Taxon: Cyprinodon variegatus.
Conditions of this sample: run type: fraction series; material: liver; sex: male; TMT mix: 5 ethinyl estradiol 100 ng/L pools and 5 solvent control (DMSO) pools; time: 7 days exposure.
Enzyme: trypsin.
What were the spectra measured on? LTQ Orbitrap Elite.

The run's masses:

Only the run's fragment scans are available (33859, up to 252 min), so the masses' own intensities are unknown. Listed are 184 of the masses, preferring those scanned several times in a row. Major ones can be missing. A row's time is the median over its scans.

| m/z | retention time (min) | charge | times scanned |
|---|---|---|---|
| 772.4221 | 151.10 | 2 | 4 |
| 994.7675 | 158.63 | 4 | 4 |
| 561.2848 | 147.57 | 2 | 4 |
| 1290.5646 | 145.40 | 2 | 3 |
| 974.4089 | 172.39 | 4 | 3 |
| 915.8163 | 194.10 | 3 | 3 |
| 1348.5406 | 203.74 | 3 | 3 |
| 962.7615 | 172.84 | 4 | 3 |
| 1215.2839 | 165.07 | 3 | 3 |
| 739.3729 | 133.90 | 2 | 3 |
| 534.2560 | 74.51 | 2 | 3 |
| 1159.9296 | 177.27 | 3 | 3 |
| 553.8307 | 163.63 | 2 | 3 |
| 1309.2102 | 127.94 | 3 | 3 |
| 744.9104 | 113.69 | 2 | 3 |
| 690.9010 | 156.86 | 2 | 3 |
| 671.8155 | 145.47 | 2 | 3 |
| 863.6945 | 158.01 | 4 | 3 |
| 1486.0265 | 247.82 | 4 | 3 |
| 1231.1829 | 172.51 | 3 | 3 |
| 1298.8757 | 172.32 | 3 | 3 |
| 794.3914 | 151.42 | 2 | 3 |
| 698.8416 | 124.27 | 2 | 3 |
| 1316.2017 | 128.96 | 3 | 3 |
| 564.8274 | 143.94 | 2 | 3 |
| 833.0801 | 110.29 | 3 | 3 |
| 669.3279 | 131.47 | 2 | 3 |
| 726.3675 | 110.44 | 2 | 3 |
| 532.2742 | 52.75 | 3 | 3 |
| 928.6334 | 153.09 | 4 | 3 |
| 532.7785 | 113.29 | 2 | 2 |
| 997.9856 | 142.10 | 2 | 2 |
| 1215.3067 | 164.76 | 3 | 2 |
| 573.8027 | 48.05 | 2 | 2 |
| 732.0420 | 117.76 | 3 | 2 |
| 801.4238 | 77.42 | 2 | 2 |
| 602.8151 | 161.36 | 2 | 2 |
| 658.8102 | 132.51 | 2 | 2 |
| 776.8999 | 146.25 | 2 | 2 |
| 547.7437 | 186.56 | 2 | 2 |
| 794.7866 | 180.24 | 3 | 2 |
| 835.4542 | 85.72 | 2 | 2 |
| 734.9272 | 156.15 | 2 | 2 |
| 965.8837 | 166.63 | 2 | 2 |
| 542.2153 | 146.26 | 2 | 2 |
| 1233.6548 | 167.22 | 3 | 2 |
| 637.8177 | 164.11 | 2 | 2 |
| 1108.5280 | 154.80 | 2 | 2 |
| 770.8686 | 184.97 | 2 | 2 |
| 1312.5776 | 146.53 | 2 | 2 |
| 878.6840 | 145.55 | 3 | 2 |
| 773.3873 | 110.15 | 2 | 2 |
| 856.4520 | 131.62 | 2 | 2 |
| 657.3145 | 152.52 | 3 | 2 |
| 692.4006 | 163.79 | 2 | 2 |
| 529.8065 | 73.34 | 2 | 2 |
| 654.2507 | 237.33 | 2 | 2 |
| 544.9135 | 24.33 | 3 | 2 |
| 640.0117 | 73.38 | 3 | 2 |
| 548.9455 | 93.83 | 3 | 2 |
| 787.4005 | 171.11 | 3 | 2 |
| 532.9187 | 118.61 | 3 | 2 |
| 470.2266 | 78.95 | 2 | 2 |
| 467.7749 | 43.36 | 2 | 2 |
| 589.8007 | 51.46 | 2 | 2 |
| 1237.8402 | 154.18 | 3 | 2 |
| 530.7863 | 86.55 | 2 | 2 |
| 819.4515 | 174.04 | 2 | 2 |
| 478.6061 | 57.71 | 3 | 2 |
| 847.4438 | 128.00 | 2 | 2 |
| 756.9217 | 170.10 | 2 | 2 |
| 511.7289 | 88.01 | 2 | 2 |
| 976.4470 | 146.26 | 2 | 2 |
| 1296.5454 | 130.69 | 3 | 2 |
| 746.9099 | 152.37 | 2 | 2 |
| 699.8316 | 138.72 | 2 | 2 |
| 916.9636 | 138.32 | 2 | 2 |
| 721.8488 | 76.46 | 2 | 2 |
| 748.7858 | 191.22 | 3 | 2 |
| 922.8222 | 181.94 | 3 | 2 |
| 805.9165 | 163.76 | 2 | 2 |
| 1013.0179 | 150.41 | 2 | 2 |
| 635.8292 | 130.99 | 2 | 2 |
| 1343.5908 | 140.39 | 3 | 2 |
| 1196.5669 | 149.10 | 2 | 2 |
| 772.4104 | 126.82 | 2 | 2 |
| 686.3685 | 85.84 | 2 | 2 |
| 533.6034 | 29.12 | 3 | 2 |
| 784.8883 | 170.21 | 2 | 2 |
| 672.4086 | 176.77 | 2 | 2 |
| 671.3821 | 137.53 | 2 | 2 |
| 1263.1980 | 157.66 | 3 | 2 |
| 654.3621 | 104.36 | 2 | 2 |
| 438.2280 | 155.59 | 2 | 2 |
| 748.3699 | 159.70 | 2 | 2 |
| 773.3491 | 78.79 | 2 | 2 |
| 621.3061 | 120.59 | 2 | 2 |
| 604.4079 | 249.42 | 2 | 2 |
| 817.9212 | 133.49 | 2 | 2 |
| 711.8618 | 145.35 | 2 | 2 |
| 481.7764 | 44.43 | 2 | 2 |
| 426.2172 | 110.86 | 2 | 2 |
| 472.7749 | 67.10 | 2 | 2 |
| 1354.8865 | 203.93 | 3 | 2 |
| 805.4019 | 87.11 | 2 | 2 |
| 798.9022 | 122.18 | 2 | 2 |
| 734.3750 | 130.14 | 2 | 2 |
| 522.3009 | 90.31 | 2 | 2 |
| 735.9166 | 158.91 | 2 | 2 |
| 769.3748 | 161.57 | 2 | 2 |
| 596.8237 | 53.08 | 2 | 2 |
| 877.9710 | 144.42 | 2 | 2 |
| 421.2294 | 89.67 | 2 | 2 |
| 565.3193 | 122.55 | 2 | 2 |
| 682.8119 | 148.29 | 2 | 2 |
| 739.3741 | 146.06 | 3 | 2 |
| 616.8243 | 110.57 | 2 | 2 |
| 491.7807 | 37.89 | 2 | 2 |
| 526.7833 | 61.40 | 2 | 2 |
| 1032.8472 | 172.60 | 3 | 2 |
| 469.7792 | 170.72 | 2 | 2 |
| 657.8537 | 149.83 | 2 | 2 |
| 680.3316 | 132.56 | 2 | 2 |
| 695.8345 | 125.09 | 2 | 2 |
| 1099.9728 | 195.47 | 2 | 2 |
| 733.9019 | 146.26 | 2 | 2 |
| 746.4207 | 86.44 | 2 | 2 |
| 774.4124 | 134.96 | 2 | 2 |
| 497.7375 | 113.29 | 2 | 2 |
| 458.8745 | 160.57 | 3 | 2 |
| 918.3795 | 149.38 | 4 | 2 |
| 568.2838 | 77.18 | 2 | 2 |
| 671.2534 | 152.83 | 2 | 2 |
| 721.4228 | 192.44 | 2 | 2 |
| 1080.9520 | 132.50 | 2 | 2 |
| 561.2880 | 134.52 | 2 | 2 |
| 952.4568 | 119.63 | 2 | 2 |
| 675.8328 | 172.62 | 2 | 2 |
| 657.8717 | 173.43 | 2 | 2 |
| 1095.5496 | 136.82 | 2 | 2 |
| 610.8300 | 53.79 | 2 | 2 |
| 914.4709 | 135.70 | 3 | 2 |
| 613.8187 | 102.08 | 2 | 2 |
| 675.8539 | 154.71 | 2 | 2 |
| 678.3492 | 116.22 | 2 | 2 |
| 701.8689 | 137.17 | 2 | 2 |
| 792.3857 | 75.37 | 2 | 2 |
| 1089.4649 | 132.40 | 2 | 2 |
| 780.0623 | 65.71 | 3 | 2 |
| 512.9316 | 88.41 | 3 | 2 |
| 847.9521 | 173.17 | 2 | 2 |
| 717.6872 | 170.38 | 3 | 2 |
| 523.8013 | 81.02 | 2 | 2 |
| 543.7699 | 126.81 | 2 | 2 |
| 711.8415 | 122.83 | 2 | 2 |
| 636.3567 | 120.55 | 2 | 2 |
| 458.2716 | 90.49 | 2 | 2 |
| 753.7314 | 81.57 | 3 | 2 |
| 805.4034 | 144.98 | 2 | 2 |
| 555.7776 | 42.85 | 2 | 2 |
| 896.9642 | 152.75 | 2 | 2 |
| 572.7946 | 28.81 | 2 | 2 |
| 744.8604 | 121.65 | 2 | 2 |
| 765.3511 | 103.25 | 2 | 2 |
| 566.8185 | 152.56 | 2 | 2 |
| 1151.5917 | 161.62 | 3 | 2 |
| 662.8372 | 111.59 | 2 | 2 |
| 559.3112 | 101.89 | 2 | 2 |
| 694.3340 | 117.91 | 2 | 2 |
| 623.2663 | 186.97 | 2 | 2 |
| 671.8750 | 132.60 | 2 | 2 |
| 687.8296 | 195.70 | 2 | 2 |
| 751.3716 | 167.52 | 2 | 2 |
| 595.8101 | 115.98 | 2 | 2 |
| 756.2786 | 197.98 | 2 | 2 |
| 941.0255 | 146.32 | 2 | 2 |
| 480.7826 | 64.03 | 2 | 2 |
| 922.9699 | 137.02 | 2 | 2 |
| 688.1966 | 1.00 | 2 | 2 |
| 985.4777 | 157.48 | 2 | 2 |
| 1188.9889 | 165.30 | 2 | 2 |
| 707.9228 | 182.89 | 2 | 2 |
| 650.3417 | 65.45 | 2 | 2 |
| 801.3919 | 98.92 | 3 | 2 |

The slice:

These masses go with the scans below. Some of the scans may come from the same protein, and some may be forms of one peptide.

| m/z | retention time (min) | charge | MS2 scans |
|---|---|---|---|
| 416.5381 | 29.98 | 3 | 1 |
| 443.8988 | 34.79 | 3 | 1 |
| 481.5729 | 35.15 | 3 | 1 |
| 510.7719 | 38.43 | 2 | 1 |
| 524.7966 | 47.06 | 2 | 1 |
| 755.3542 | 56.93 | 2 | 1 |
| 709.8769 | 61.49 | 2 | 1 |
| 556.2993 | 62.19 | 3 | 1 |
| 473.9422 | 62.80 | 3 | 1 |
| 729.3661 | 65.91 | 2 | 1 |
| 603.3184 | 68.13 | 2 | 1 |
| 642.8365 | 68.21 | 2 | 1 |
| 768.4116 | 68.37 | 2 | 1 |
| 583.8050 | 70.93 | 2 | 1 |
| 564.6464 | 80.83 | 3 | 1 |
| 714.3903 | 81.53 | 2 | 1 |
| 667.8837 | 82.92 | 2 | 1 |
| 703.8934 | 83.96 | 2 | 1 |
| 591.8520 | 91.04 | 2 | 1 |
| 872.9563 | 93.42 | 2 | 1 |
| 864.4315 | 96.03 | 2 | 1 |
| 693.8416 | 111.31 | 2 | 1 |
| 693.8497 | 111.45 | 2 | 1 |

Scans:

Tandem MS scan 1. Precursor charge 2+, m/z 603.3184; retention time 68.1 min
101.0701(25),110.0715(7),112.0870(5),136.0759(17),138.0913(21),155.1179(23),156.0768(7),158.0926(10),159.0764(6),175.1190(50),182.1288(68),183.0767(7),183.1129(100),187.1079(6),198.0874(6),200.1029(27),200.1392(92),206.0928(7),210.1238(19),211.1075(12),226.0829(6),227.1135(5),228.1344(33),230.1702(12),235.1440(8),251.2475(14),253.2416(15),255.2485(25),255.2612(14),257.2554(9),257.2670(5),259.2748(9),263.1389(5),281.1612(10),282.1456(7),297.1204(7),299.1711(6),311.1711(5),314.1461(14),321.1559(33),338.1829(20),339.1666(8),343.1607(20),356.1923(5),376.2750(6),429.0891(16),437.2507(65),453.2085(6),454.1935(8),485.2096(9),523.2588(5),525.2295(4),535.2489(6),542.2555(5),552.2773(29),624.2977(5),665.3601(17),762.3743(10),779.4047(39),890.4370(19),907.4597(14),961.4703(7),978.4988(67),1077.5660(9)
Proposed peptides:
#1 QVAQNLDVYR (almost certain, 99%)
Fragment annotation: 101.0701: a1, 112.0870: imm. R-NH3, 136.0759: imm. Y, 158.0926: y1-NH3, 175.1190: y1, 200.1029: AQ internal, 200.1392: a2, 210.1238: b2-H2O, 211.1075: b2-NH3, 228.1344: b2, 235.1440: VY-CO internal, 263.1389: VY internal, 281.1612: b3-H2O, 282.1456: b3-NH3, 299.1711: b3, 314.1461: AQN internal, 321.1559: y2-NH3, 338.1829: y2, 343.1607: NLD internal, 356.1923: QNL internal, 437.2507: y3, 523.2588: b5-H2O, 535.2489: y4-NH3, 552.2773: y4, 665.3601: y5, 762.3743: y6-NH3, 779.4047: y6, 890.4370: y7-NH3, 907.4597: y7, 961.4703: y8-NH3, 978.4988: y8, 1077.5660: y9

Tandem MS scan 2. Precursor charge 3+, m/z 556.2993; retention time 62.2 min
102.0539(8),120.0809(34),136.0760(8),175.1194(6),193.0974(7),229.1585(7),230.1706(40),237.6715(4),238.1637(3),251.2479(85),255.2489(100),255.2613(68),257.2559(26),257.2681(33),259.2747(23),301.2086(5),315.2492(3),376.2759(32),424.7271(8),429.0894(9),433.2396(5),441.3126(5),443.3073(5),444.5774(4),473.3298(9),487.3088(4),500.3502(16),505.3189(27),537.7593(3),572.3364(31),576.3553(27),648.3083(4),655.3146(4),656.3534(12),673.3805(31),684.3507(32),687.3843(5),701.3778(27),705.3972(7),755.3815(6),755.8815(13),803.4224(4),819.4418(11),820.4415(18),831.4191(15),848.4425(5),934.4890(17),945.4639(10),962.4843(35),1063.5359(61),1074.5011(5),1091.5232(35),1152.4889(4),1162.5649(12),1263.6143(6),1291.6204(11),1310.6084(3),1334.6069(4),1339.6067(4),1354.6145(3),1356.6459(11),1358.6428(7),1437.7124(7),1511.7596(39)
Proposed peptides:
#1 [+229.1629]-ARDEFNEAEK[+229.1629] (almost certain, 99%)
Fragment annotation: 102.0539: imm. E, 120.0809: imm. F, 229.1585: b2²⁺, 230.1706: whole tag, 301.2086: b1, 376.2759: y1, 424.7271: b5²⁺, 487.3088: y2-H2O, 505.3189: y2, 537.7593: b7-NH3²⁺, 572.3364: b3, 576.3553: y3, 673.3805: a4, 684.3507: b4-NH3, 687.3843: y4-H2O, 701.3778: b4, 705.3972: y4, 819.4418: y5, 831.4191: b5-NH3, 848.4425: b5, 934.4890: a6, 945.4639: b6-NH3, 962.4843: b6, 1063.5359: a7, 1074.5011: b7-NH3, 1091.5232: b7, 1162.5649: b8, 1263.6143: a9, 1291.6204: b9

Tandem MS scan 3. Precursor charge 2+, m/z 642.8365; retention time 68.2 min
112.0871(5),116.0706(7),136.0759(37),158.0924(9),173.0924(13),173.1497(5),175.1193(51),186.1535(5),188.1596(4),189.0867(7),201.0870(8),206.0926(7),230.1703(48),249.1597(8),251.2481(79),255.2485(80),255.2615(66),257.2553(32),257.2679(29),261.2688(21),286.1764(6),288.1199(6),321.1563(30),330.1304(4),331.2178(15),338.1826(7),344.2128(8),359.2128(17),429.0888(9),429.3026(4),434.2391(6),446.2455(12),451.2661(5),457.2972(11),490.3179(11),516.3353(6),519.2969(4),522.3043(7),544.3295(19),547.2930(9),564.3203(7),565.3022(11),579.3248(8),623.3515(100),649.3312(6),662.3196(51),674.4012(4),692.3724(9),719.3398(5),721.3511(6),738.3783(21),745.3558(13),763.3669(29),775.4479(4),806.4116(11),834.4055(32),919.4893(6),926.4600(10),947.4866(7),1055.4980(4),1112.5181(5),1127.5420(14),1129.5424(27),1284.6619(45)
Proposed peptides:
#1 [+229.1629]-ESTN[+0.9840]TALYR (almost certain, 99%)
Fragment annotation: 112.0871: imm. R-NH3, 136.0759: imm. Y, 158.0924: y1-NH3, 173.0924: TA internal, 175.1193: y1, 189.0867: ST internal, 230.1703: whole tag, 286.1764: TAL internal, 288.1199: N[+0.9840]TA internal, 321.1563: y2-NH3, 331.2178: a1, 338.1826: y2, 359.2128: b1, 434.2391: y3-NH3, 446.2455: b2, 451.2661: y3, 519.2969: a3, 522.3043: y4, 547.2930: b3, 623.3515: y5, 662.3196: b4, 721.3511: y6-NH3, 738.3783: y6, 745.3558: b5-H2O, 763.3669: b5, 806.4116: a6, 834.4055: b6, 919.4893: a7, 926.4600: y8, 947.4866: b7, 1284.6619: parent

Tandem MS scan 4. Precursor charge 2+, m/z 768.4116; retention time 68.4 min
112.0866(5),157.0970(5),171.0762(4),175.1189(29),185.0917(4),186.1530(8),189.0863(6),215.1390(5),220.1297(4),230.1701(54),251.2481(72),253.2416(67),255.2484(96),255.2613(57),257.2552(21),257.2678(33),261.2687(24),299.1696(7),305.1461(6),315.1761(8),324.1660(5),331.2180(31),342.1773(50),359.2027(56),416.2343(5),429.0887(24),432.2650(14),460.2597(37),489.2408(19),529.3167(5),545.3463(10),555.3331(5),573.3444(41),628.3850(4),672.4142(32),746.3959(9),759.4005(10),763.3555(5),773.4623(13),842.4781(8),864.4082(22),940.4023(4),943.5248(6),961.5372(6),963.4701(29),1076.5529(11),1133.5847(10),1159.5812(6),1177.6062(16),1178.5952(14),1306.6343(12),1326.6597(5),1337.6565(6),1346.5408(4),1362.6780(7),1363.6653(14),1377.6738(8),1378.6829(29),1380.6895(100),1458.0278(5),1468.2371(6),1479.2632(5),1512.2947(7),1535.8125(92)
Proposed peptides:
#1 [+229.1629]-ETIVTSTSEPSR (almost certain, 99%)
Fragment annotation: 112.0866: imm. R-NH3, 175.1189: y1, 230.1701: whole tag, 331.2180: a1, 342.1773: y3-NH3, 359.2027: y3, 432.2650: a2, 460.2597: b2, 545.3463: a3, 555.3331: b3-H2O, 573.3444: b3, 672.4142: b4, 759.4005: parent-H2O²⁺, 763.3555: y7, 773.4623: b5, 842.4781: b6-H2O, 864.4082: y8, 943.5248: b7-H2O, 961.5372: b7, 963.4701: y9, 1076.5529: y10, 1159.5812: y11-H2O, 1177.6062: b9, 1535.8125: parent

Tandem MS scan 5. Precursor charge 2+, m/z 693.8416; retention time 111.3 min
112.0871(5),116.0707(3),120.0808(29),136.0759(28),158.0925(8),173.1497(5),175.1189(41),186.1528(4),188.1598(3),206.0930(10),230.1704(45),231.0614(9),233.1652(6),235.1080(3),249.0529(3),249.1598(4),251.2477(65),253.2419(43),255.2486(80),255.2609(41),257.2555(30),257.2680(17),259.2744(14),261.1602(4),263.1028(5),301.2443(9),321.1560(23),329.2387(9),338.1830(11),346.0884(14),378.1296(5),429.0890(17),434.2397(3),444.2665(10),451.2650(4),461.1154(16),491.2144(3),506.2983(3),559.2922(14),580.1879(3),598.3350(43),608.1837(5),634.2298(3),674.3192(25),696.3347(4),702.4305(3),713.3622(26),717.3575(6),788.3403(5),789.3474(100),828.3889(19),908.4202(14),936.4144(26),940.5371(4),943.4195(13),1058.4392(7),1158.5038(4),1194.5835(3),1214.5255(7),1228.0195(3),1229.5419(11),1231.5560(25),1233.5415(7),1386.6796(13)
Proposed peptides:
#1 [+229.1629]-VDDDDFIYR (almost certain, 99%)
Fragment annotation: 112.0871: imm. R-NH3, 120.0808: imm. F, 136.0759: imm. Y, 158.0925: y1-NH3, 175.1189: y1, 230.1704: whole tag, 231.0614: DD internal, 233.1652: FI-CO internal, 235.1080: DF-CO internal, 261.1602: FI internal, 263.1028: DF internal, 301.2443: a1, 321.1560: y2-NH3, 329.2387: b1, 338.1830: y2, 346.0884: DDD internal, 378.1296: DDF internal, 434.2397: y3-NH3, 444.2665: b2, 451.2650: y3, 461.1154: DDDD internal, 491.2144: DDFI internal, 559.2922: b3, 598.3350: y4, 674.3192: b4, 696.3347: y5-NH3, 713.3622: y5, 789.3474: b5, 828.3889: y6, 908.4202: a6, 936.4144: b6, 943.4195: y7, 1058.4392: y8, 1386.6796: parent

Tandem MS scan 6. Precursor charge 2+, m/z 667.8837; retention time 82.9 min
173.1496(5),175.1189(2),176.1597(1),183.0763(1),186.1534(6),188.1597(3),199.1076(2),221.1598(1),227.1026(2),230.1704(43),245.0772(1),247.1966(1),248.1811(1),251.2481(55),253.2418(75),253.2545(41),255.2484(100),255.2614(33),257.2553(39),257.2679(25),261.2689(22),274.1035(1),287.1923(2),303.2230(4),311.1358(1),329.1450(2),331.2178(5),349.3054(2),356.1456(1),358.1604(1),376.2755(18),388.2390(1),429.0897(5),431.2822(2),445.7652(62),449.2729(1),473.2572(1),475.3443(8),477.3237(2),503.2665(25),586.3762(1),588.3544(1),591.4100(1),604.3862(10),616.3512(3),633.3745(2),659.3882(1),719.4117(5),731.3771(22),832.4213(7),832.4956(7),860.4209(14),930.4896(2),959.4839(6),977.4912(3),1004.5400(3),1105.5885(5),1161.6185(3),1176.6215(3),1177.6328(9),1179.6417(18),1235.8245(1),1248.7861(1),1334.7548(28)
Proposed peptides:
#1 [+229.1629]-TGDLDEVK[+229.1629] (almost certain, 99%)
Fragment annotation: 230.1704: whole tag, 303.2230: a1, 331.2178: b1, 376.2755: y1, 388.2390: b2, 475.3443: y2, 503.2665: b3, 586.3762: y3-H2O, 588.3544: a4, 604.3862: y3, 616.3512: b4, 719.4117: y4, 731.3771: b5, 832.4213: a6, 832.4956: y5, 860.4209: b6, 930.4896: y6-NH3, 959.4839: b7, 1004.5400: y7, 1334.7548: parent

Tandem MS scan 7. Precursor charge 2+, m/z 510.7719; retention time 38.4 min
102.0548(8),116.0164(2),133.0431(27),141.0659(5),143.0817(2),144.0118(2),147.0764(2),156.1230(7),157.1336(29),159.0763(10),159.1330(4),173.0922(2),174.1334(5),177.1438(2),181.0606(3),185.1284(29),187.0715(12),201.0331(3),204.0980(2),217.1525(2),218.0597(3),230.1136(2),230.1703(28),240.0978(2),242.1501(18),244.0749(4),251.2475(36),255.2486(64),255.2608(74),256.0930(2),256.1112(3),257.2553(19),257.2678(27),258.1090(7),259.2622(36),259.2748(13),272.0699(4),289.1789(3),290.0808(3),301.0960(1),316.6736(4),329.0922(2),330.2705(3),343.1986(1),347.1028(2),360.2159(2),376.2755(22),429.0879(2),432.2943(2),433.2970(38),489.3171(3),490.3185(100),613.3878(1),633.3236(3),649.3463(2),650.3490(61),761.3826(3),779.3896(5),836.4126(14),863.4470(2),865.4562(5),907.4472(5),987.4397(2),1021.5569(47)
Proposed peptides:
#1 LAGEC[+57.0215]GGK[+229.1629] (almost certain, 99%)
Fragment annotation: 102.0548: imm. E, 133.0431: imm. C(cam), 157.1336: a2, 185.1284: b2, 230.1703: whole tag, 240.0978: AGE-H2O internal, 242.1501: b3, 258.1090: AGE internal, 329.0922: GEC[+57.0215]-H2O internal, 347.1028: GEC[+57.0215] internal, 376.2755: y1, 433.2970: y2, 490.3185: y3, 633.3236: y4-NH3, 650.3490: y4, 761.3826: y5-H2O, 779.3896: y5, 836.4126: y6, 907.4472: y7

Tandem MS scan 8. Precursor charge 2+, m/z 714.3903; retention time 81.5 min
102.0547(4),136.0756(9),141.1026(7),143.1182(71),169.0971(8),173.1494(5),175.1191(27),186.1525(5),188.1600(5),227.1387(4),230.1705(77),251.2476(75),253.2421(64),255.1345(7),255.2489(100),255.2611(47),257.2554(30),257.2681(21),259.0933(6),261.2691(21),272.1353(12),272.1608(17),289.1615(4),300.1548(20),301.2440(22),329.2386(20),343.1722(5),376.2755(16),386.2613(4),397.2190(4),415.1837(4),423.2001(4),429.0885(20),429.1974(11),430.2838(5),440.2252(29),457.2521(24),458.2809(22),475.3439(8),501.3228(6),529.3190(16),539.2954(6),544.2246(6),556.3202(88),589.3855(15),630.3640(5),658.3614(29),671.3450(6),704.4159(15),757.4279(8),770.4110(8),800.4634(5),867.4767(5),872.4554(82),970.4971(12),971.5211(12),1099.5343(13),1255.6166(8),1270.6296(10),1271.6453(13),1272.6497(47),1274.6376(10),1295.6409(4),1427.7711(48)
Proposed peptides:
#1 [+229.1629]-VEAEVDVPANR (almost certain, 99%)
Fragment annotation: 102.0547: imm. E, 175.1191: y1, 230.1705: whole tag, 272.1353: y2-NH3, 289.1615: y2, 300.1548: AEV internal, 301.2440: a1, 329.2386: b1, 343.1722: y3-NH3, 415.1837: AEVD internal, 429.1974: EAEV internal, 430.2838: a2, 440.2252: y4-NH3, 457.2521: y4, 458.2809: b2, 501.3228: a3, 529.3190: b3, 539.2954: y5-NH3, 556.3202: y5, 630.3640: a4, 658.3614: b4, 671.3450: y6, 757.4279: b5, 770.4110: y7, 872.4554: b6, 970.4971: y9, 971.5211: b7, 1099.5343: y10, 1427.7711: parent

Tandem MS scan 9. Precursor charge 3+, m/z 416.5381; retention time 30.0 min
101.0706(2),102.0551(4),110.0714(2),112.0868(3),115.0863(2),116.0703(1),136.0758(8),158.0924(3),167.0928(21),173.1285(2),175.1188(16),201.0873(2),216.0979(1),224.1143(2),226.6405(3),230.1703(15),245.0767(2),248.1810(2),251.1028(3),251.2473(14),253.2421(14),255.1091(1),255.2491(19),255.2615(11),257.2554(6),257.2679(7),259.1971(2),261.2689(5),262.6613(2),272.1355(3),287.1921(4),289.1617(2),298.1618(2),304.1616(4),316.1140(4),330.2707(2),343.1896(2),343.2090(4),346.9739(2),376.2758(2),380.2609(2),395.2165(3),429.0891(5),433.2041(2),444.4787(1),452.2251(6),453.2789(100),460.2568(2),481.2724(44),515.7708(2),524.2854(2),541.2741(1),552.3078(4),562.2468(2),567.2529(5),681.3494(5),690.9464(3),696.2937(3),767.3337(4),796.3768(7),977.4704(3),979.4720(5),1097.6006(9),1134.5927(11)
Proposed peptides:
#1 [+229.1629]-GH[+57.0215]AEDYNR (highly likely, 90%)
Fragment annotation: 102.0551: imm. E, 110.0714: imm. H, 112.0868: imm. R-NH3, 136.0758: imm. Y, 158.0924: y1-NH3, 175.1188: y1, 201.0873: AE internal, 230.1703: whole tag, 245.0767: ED internal, 259.1971: a1, 272.1355: y2-NH3, 287.1921: b1, 289.1617: y2, 316.1140: AED internal, 452.2251: y3, 453.2789: a2, 481.2724: b2, 552.3078: b3, 567.2529: y4, 681.3494: b4, 696.2937: y5, 767.3337: y6, 796.3768: b5

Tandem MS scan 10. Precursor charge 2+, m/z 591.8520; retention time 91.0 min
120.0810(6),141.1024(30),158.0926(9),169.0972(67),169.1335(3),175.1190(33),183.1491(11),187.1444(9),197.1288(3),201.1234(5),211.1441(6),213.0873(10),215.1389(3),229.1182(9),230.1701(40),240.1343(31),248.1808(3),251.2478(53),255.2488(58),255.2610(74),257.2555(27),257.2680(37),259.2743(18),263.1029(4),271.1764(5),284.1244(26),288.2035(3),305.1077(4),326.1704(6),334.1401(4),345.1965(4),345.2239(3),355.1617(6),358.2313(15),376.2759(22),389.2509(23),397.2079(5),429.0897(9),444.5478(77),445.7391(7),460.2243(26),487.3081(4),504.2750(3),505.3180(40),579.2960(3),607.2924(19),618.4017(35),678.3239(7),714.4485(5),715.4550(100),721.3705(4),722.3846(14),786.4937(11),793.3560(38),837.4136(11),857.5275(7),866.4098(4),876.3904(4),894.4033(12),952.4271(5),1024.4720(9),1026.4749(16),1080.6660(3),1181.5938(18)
Proposed peptides:
#1 IDPAAPLEK[+229.1629] (almost certain, 99%)
Fragment annotation: 201.1234: a2, 229.1182: b2, 230.1701: whole tag, 240.1343: PAA internal, 284.1244: DPA internal, 326.1704: b3, 355.1617: DPAA internal, 358.2313: y4²⁺, 376.2759: y1, 397.2079: b4, 487.3081: y2-H2O, 505.3180: y2, 618.4017: y3, 715.4550: y4, 786.4937: y5, 857.5275: y6

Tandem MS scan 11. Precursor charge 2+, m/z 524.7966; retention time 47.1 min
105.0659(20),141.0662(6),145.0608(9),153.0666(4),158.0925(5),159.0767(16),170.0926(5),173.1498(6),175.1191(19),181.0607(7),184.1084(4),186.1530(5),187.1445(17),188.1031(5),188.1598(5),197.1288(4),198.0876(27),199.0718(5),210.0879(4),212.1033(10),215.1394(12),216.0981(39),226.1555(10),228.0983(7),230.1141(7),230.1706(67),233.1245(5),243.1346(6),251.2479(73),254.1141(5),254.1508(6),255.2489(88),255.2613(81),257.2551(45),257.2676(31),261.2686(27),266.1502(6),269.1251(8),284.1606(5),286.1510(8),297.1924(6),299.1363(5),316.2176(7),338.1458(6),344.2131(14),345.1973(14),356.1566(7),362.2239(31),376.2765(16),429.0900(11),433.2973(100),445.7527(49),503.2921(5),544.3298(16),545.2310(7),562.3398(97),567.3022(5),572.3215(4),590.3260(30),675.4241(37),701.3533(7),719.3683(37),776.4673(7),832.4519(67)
Proposed peptides:
#1 GSAGTLEGK[+229.1629] (almost certain, 99%)
Fragment annotation: 145.0608: b2, 188.1031: a3, 198.0876: b3-H2O, 212.1033: AGT-H2O internal, 216.0981: b3, 230.1141: AGT internal, 230.1706: whole tag, 356.1566: b5-H2O, 376.2765: y1, 433.2973: y2, 544.3298: y3-H2O, 562.3398: y3, 675.4241: y4, 776.4673: y5

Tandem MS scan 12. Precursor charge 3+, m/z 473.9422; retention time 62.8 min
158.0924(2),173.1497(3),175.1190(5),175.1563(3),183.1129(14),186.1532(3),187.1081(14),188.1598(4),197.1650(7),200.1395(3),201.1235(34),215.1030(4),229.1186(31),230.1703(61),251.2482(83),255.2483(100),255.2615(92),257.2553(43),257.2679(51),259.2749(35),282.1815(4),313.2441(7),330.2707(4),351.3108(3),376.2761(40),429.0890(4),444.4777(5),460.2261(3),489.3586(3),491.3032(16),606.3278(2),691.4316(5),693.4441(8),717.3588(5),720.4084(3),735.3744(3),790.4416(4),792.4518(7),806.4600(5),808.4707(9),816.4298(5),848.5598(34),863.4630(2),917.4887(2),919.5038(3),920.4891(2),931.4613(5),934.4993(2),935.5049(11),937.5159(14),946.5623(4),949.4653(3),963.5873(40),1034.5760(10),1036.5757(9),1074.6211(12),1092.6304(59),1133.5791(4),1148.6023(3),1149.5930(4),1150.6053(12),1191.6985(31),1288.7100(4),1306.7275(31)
Proposed peptides: none found

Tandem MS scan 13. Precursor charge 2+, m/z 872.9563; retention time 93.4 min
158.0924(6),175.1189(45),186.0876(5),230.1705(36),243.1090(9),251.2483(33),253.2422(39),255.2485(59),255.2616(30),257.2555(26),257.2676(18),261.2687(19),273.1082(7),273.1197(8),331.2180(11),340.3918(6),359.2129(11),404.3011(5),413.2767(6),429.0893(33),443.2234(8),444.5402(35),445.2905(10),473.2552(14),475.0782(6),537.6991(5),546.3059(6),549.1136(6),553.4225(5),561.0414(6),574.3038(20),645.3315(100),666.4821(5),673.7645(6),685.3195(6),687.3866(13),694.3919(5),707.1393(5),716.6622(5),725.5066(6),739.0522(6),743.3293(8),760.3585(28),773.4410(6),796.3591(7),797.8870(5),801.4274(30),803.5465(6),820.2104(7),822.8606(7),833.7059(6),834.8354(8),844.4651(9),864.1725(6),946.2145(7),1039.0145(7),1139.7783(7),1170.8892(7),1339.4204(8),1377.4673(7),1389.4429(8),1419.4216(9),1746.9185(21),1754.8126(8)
Proposed peptides:
#1 [+229.1629]-ENTLNAIN[+0.9840]GQGIDR (highly likely, 90%)
Fragment annotation: 158.0924: y1-NH3, 175.1189: y1, 230.1705: whole tag, 243.1090: GQG internal, 273.1197: y2-NH3, 331.2180: a1, 359.2129: b1, 443.2234: y4-NH3, 473.2552: b2, 546.3059: a3, 574.3038: b3, 645.3315: y6, 687.3866: b4, 743.3293: y7-NH3, 760.3585: y7, 773.4410: a5, 801.4274: b5

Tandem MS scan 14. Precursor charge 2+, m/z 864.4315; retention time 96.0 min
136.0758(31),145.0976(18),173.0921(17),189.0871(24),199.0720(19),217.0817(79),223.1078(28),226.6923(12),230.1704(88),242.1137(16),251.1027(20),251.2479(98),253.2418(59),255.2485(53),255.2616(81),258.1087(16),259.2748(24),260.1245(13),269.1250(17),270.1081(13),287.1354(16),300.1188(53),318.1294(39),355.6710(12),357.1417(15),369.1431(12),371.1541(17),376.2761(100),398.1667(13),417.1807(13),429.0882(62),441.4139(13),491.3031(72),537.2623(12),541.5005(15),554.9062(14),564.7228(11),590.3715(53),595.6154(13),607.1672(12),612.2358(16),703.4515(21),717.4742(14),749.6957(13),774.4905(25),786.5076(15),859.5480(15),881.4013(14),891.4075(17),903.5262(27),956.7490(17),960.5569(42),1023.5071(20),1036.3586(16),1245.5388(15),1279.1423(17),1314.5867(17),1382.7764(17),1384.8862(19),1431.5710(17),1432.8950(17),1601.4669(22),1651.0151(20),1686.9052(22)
Proposed peptides:
#1 TDTASYEGEALVDK[+229.1629] (almost certain, 99%)
Fragment annotation: 136.0758: imm. Y, 189.0871: a2, 199.0720: b2-H2O, 217.0817: b2, 230.1704: whole tag, 242.1137: TAS-H2O internal, 258.1087: GEA internal, 260.1245: TAS internal, 300.1188: b3-H2O, 318.1294: b3, 371.1541: b4-H2O, 376.2761: y1, 491.3031: y2, 590.3715: y3, 703.4515: y4, 774.4905: y5, 903.5262: y6, 960.5569: y7

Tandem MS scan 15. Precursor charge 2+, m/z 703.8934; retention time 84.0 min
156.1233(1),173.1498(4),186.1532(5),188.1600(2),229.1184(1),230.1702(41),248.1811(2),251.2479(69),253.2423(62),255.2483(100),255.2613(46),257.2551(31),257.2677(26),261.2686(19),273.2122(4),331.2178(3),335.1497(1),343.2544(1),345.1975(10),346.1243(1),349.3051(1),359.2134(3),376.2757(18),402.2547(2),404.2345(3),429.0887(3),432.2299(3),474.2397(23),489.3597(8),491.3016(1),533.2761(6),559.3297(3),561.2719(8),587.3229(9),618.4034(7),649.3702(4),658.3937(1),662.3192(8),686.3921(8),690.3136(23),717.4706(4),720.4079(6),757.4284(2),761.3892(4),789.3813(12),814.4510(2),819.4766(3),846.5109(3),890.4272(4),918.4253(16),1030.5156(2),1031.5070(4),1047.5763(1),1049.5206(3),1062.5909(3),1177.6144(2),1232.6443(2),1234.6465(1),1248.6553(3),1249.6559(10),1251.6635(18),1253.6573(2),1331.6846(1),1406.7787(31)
Proposed peptides:
#1 [+229.1629]-DSEEVELK[+229.1629] (almost certain, 99%)
Fragment annotation: 230.1702: whole tag, 345.1975: b1, 376.2757: y1, 404.2345: a2, 432.2299: b2, 489.3597: y2, 533.2761: a3, 561.2719: b3, 618.4034: y3, 662.3192: a4, 690.3136: b4, 717.4706: y4, 761.3892: a5, 789.3813: b5, 846.5109: y5, 890.4272: a6, 918.4253: b6, 1031.5070: b7, 1062.5909: y7, 1406.7787: parent

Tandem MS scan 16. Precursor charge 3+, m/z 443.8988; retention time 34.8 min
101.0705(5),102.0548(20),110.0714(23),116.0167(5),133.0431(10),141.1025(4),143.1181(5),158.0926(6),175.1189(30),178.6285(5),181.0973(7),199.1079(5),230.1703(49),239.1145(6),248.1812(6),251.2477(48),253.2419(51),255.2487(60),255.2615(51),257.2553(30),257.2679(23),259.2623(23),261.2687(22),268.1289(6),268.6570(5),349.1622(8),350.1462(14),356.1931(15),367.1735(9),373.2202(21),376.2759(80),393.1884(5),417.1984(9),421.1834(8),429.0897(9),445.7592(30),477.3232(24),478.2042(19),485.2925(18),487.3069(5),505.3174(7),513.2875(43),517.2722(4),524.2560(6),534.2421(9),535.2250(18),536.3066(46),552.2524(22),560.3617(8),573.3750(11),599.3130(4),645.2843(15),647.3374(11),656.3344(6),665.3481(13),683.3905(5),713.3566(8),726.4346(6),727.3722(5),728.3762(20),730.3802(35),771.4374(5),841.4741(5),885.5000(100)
Proposed peptides:
#1 QTHAGGIEC[+57.0215]K[+229.1629] (almost certain, 99%)
Fragment annotation: 101.0705: a1, 102.0548: imm. E, 110.0714: imm. H, 133.0431: imm. C(cam), 230.1703: whole tag, 239.1145: b5-H2O²⁺, 268.6570: y2²⁺, 349.1622: b3-H2O, 350.1462: b3-NH3, 367.1735: b3, 376.2759: y1, 421.1834: b4-NH3, 478.2042: b5-NH3, 524.2560: a6, 534.2421: b6-H2O, 535.2250: b6-NH3, 536.3066: y2, 552.2524: b6, 647.3374: y3-H2O, 665.3481: parent²⁺

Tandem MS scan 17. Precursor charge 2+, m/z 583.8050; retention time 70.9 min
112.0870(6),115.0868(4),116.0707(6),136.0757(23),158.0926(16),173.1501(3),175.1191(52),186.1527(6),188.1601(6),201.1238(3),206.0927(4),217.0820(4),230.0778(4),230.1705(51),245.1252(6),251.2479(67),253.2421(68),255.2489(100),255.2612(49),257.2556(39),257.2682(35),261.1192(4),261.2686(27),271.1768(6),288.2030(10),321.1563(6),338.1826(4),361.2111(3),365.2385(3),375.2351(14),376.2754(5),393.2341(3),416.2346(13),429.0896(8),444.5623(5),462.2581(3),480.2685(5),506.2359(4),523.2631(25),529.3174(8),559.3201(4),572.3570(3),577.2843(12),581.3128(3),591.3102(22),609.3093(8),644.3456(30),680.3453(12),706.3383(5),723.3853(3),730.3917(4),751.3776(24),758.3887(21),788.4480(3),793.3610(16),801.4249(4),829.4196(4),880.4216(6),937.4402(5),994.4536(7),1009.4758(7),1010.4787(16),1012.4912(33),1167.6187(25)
Proposed peptides:
#1 [+229.1629]-ADLDNAYR (almost certain, 99%)
Fragment annotation: 112.0870: imm. R-NH3, 136.0757: imm. Y, 158.0926: y1-NH3, 175.1191: y1, 230.1705: whole tag, 321.1563: y2-NH3, 338.1826: y2, 416.2346: b2, 506.2359: y4-NH3, 523.2631: y4, 529.3174: b3, 644.3456: b4, 730.3917: a5, 751.3776: y6, 758.3887: b5, 829.4196: b6

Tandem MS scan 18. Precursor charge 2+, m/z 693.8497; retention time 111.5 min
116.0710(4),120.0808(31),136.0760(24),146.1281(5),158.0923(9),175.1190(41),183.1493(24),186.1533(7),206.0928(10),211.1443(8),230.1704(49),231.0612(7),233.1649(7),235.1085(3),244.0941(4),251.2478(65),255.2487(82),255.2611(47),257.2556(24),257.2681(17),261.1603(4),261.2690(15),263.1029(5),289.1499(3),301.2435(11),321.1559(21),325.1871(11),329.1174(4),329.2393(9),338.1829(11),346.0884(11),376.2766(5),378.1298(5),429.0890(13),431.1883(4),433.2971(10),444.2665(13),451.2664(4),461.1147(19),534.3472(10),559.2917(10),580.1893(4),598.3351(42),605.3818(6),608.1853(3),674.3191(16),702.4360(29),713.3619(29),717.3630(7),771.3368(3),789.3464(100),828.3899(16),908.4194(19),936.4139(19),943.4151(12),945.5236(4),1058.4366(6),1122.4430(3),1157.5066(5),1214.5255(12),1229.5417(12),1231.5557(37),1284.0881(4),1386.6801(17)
Same precursor as scan 5 and at about the same time. Shared peaks include scan 5's y1, y2, y3, y4, y5, y6, y7 and y8.
Proposed peptides:
#1 [+229.1629]-VDDDDFIYR (highly likely, 90%)
Fragment annotation: 120.0808: imm. F, 136.0760: imm. Y, 158.0923: y1-NH3, 175.1190: y1, 230.1704: whole tag, 301.2435: a1, 321.1559: y2-NH3, 329.2393: b1, 338.1829: y2, 346.0884: DDD internal, 378.1298: DDF internal, 444.2665: b2, 451.2664: y3, 461.1147: DDDD internal, 559.2917: b3, 598.3351: y4, 674.3191: b4, 713.3619: y5, 771.3368: b5-H2O, 789.3464: b5, 828.3899: y6, 908.4194: a6, 936.4139: b6, 943.4151: y7, 1058.4366: y8, 1386.6801: parent

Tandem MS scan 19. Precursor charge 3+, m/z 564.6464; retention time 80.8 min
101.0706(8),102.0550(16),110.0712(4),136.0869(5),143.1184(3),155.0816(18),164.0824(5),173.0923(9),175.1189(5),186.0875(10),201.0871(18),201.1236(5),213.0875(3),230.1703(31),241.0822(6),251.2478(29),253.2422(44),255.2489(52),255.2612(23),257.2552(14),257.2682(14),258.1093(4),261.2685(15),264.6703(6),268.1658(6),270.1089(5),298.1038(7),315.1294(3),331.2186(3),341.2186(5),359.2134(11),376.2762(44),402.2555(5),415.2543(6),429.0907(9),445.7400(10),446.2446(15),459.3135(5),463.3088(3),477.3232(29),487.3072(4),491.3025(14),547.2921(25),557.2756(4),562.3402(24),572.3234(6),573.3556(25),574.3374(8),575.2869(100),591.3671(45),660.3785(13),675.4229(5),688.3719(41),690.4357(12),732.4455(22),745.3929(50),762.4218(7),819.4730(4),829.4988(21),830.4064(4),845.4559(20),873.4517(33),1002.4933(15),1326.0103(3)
Proposed peptides:
#1 [+229.1629]-ESELGQEVNTK[+229.1629] (almost certain, 99%)
Fragment annotation: 101.0706: imm. Q, 102.0550: imm. E, 186.0875: GQ internal, 230.1703: whole tag, 258.1093: QE internal, 315.1294: GQE internal, 331.2186: a1, 359.2134: b1, 376.2762: y1, 446.2446: b2, 459.3135: y2-H2O, 477.3232: y2, 547.2921: a3, 557.2756: b3-H2O, 573.3556: y3-H2O, 574.3374: y3-NH3, 575.2869: b3, 591.3671: y3, 660.3785: a4, 688.3719: b4, 690.4357: y4, 745.3929: b5, 819.4730: y5, 845.4559: a6, 873.4517: b6, 1002.4933: b7

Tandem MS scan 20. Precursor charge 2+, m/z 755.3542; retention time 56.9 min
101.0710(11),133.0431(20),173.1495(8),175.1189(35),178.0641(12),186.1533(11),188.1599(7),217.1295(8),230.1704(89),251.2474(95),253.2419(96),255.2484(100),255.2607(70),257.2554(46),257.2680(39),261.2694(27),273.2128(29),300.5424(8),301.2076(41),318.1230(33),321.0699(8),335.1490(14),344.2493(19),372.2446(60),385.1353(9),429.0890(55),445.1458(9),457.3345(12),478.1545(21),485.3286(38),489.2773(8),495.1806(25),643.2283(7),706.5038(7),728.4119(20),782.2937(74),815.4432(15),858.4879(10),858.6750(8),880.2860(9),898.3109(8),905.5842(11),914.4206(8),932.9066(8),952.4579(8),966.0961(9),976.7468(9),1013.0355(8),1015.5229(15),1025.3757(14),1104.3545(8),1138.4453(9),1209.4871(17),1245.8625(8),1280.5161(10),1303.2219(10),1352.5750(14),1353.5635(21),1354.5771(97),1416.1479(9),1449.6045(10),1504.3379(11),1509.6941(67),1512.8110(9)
Proposed peptides:
#1 [+229.1629]-AAIQDSAEC[+57.0215]C[+57.0215]R (almost certain, 99%)
Fragment annotation: 101.0710: imm. Q, 133.0431: imm. C(cam), 175.1189: y1, 230.1704: whole tag, 273.2128: a1, 301.2076: b1, 318.1230: y2-NH3, 335.1490: y2, 344.2493: a2, 372.2446: b2, 457.3345: a3, 478.1545: y3-NH3, 485.3286: b3, 495.1806: y3, 728.4119: b5, 782.2937: y6, 815.4432: b6, 880.2860: y7-NH3, 1015.5229: b8, 1025.3757: y8, 1209.4871: y10, 1509.6941: parent

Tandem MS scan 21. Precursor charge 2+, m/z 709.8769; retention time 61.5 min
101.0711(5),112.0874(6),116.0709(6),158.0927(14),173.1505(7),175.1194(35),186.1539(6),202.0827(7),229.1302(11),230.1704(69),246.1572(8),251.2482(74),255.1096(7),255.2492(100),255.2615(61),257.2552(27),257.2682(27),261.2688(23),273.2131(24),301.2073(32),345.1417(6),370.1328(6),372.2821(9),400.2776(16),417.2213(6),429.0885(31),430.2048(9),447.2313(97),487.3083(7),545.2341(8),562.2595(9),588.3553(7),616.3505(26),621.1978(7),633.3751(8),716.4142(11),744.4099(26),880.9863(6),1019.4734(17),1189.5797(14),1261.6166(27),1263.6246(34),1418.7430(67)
Proposed peptides:
#1 [+229.1629]-AVSEQIDGGSAR (almost certain, 99%)
Fragment annotation: 101.0711: imm. Q, 112.0874: imm. R-NH3, 158.0927: y1-NH3, 175.1194: y1, 202.0827: GGS internal, 229.1302: y2-NH3, 230.1704: whole tag, 246.1572: y2, 273.2131: a1, 301.2073: b1, 345.1417: SEQ internal, 372.2821: a2, 400.2776: b2, 430.2048: y5-NH3, 447.2313: y5, 487.3083: b3, 545.2341: y6-NH3, 562.2595: y6, 588.3553: a4, 616.3505: b4, 716.4142: a5, 744.4099: b5, 1019.4734: y10, 1418.7430: parent

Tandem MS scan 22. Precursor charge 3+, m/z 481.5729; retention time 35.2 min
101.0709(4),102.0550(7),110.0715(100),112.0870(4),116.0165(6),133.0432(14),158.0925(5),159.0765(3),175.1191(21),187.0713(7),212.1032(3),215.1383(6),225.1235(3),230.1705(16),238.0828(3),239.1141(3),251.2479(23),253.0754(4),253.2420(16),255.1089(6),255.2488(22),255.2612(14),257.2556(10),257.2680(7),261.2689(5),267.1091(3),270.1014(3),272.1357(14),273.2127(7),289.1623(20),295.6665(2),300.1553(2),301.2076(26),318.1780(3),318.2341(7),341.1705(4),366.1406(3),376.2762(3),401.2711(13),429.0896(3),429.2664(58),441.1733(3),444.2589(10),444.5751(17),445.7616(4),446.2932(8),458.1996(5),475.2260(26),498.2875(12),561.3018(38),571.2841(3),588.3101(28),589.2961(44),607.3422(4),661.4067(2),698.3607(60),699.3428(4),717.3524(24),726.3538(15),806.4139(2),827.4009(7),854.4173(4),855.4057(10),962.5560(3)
Proposed peptides:
#1 [+229.1629]-AQC[+57.0215]HELGENR (almost certain, 99%)
Fragment annotation: 101.0709: imm. Q, 102.0550: imm. E, 110.0715: imm. H, 112.0870: imm. R-NH3, 133.0432: imm. C(cam), 158.0925: y1-NH3, 159.0765: GE-CO internal, 175.1191: y1, 187.0713: GE internal, 230.1705: whole tag, 239.1141: HE-CO internal, 267.1091: HE internal, 272.1357: y2-NH3, 273.2127: a1, 289.1623: y2, 300.1553: ELG internal, 301.2076: b1, 401.2711: a2, 429.2664: b2, 458.1996: y4-NH3, 475.2260: y4, 561.3018: a3, 571.2841: b3-H2O, 588.3101: y5, 589.2961: b3, 698.3607: a4, 699.3428: y6-H2O, 717.3524: y6, 726.3538: b4, 827.4009: a5, 854.4173: y7, 855.4057: b5

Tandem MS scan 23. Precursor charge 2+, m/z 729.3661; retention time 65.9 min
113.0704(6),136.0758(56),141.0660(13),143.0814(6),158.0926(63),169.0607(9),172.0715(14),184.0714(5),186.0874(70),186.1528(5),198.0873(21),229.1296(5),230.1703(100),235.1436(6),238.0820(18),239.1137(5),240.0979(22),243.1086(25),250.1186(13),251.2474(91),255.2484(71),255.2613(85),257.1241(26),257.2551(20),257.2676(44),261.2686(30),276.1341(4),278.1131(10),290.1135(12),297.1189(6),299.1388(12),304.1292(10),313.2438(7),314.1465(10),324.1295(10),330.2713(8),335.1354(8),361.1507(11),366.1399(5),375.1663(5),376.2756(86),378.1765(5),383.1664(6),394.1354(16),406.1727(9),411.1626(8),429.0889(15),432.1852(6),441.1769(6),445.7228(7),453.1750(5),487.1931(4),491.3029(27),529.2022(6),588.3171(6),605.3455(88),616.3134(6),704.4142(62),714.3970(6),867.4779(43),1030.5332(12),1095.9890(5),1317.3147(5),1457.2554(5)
Proposed peptides:
#1 NAAGNYYVNDK[+229.1629] (almost certain, 99%)
Fragment annotation: 136.0758: imm. Y, 143.0814: AA internal, 158.0926: a2, 169.0607: b2-NH3, 172.0715: GN internal, 186.0874: b2, 229.1296: a3, 230.1703: whole tag, 239.1137: b3-H2O, 240.0979: b3-NH3, 243.1086: AGN internal, 250.1186: NY-CO internal, 257.1241: b3, 278.1131: NY internal, 297.1189: b4-NH3, 314.1465: b4, 335.1354: GNY internal, 376.2756: y1, 406.1727: AGNY internal, 411.1626: b5-NH3, 441.1769: NYY internal, 491.3029: y2, 588.3171: y3-NH3, 605.3455: y3, 704.4142: y4, 867.4779: y5, 1030.5332: y6

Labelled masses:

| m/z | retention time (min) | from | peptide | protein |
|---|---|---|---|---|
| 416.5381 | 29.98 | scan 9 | [+229.1629]-GH[+57.0215]AEDYNR | Choline dehydrogenase (A0A3Q2FCK5) |
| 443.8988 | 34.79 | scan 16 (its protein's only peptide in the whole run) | QTHAGGIEC[+57.0215]K[+229.1629] | inorganic diphosphatase (A0A3Q2DGP2) (rests on one peptide) |
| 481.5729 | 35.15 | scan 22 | [+229.1629]-AQC[+57.0215]HELGENR | Choline dehydrogenase (A0A3Q2FCK5) |
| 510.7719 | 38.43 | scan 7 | LAGEC[+57.0215]GGK[+229.1629] | Multifunctional fusion protein (A0A3Q2EDG7) |
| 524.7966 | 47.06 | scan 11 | GSAGTLEGK[+229.1629] | Alcohol dehydrogenase 1-like (A0A3Q2GMJ4) |
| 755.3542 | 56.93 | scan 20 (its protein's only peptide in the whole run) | [+229.1629]-AAIQDSAEC[+57.0215]C[+57.0215]R | Rho guanine nucleotide exchange factor (GEF) 1 (A0A3Q2D1S0) (rests on one peptide) |
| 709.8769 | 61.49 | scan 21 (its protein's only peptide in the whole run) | [+229.1629]-AVSEQIDGGSAR | Interleukin enhancer binding factor 3a (A0A3Q2CUJ1) (rests on one peptide) |
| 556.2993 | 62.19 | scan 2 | [+229.1629]-ARDEFNEAEK[+229.1629] | Glucosidase 2 subunit beta (A0A3Q2E7R0) |
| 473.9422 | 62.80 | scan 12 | no label | - |
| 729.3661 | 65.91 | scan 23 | NAAGNYYVNDK[+229.1629] | Multifunctional fusion protein (A0A3Q2EDG7) |
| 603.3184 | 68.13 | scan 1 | QVAQNLDVYR | Multifunctional fusion protein (A0A3Q2EDG7) |
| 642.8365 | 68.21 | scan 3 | [+229.1629]-ESTN[+0.9840]TALYR | Multifunctional fusion protein (A0A3Q2EDG7) |
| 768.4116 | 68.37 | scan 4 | [+229.1629]-ETIVTSTSEPSR | Glucosidase 2 subunit beta (A0A3Q2E7R0) |
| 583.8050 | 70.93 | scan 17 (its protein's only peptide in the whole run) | [+229.1629]-ADLDNAYR | Store-operated calcium entry-associated regulatory factor (A0A3Q2CQV9) (rests on one peptide) |
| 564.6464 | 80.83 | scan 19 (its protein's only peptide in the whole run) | [+229.1629]-ESELGQEVNTK[+229.1629] | Apolipoprotein A-IV (A0A3Q2CTA7) (rests on one peptide) |
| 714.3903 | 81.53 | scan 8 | [+229.1629]-VEAEVDVPANR | Acyl-CoA thioesterase 11 (A0A3Q2DA41) |
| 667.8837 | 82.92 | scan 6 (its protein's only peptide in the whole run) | [+229.1629]-TGDLDEVK[+229.1629] | Uncharacterized protein (A0A3Q2DL12) (rests on one peptide) |
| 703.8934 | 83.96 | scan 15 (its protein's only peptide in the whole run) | [+229.1629]-DSEEVELK[+229.1629] | SEC63 homolog, protein translocation regulator (A0A3Q2DEI2) (rests on one peptide) |
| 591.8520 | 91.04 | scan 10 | IDPAAPLEK[+229.1629] | Alcohol dehydrogenase 1-like (A0A3Q2GMJ4) |
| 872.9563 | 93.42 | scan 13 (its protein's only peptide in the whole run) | [+229.1629]-ENTLNAIN[+0.9840]GQGIDR | Carnitine O-acetyltransferase (A0A3Q2E176) (rests on one peptide) |
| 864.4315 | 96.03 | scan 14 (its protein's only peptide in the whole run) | TDTASYEGEALVDK[+229.1629] | Complement component C9 (A0A3Q2C6D0) (rests on one peptide) |
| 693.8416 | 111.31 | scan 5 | [+229.1629]-VDDDDFIYR | Acyl-CoA thioesterase 11 (A0A3Q2DA41) |
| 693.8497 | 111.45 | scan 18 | [+229.1629]-VDDDDFIYR | Acyl-CoA thioesterase 11 (A0A3Q2DA41) |

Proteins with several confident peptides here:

- Scans 1, 3, 7 and 23: 4 peptides of Multifunctional fusion protein (A0A3Q2EDG7). These scans cover residues 183-191, 290-299, 304-311 and 492-502 of its 556 residues.
- Scans 2 and 4: 2 peptides of Glucosidase 2 subunit beta (A0A3Q2E7R0). These scans cover residues 379-388 and 494-505 of its 534 residues.
- Scans 5, 8 and 18: 2 peptides of Acyl-CoA thioesterase 11 (A0A3Q2DA41). These scans cover residues 136-146 and 173-181 of its 316 residues.
- Scans 9 and 22: 2 peptides of Choline dehydrogenase (A0A3Q2FCK5). These scans cover residues 153-160 and 181-190 of its 605 residues.
- Scans 10 and 11: 2 peptides of Alcohol dehydrogenase 1-like (A0A3Q2GMJ4). These scans cover residues 116-124 and 161-169 of its 348 residues.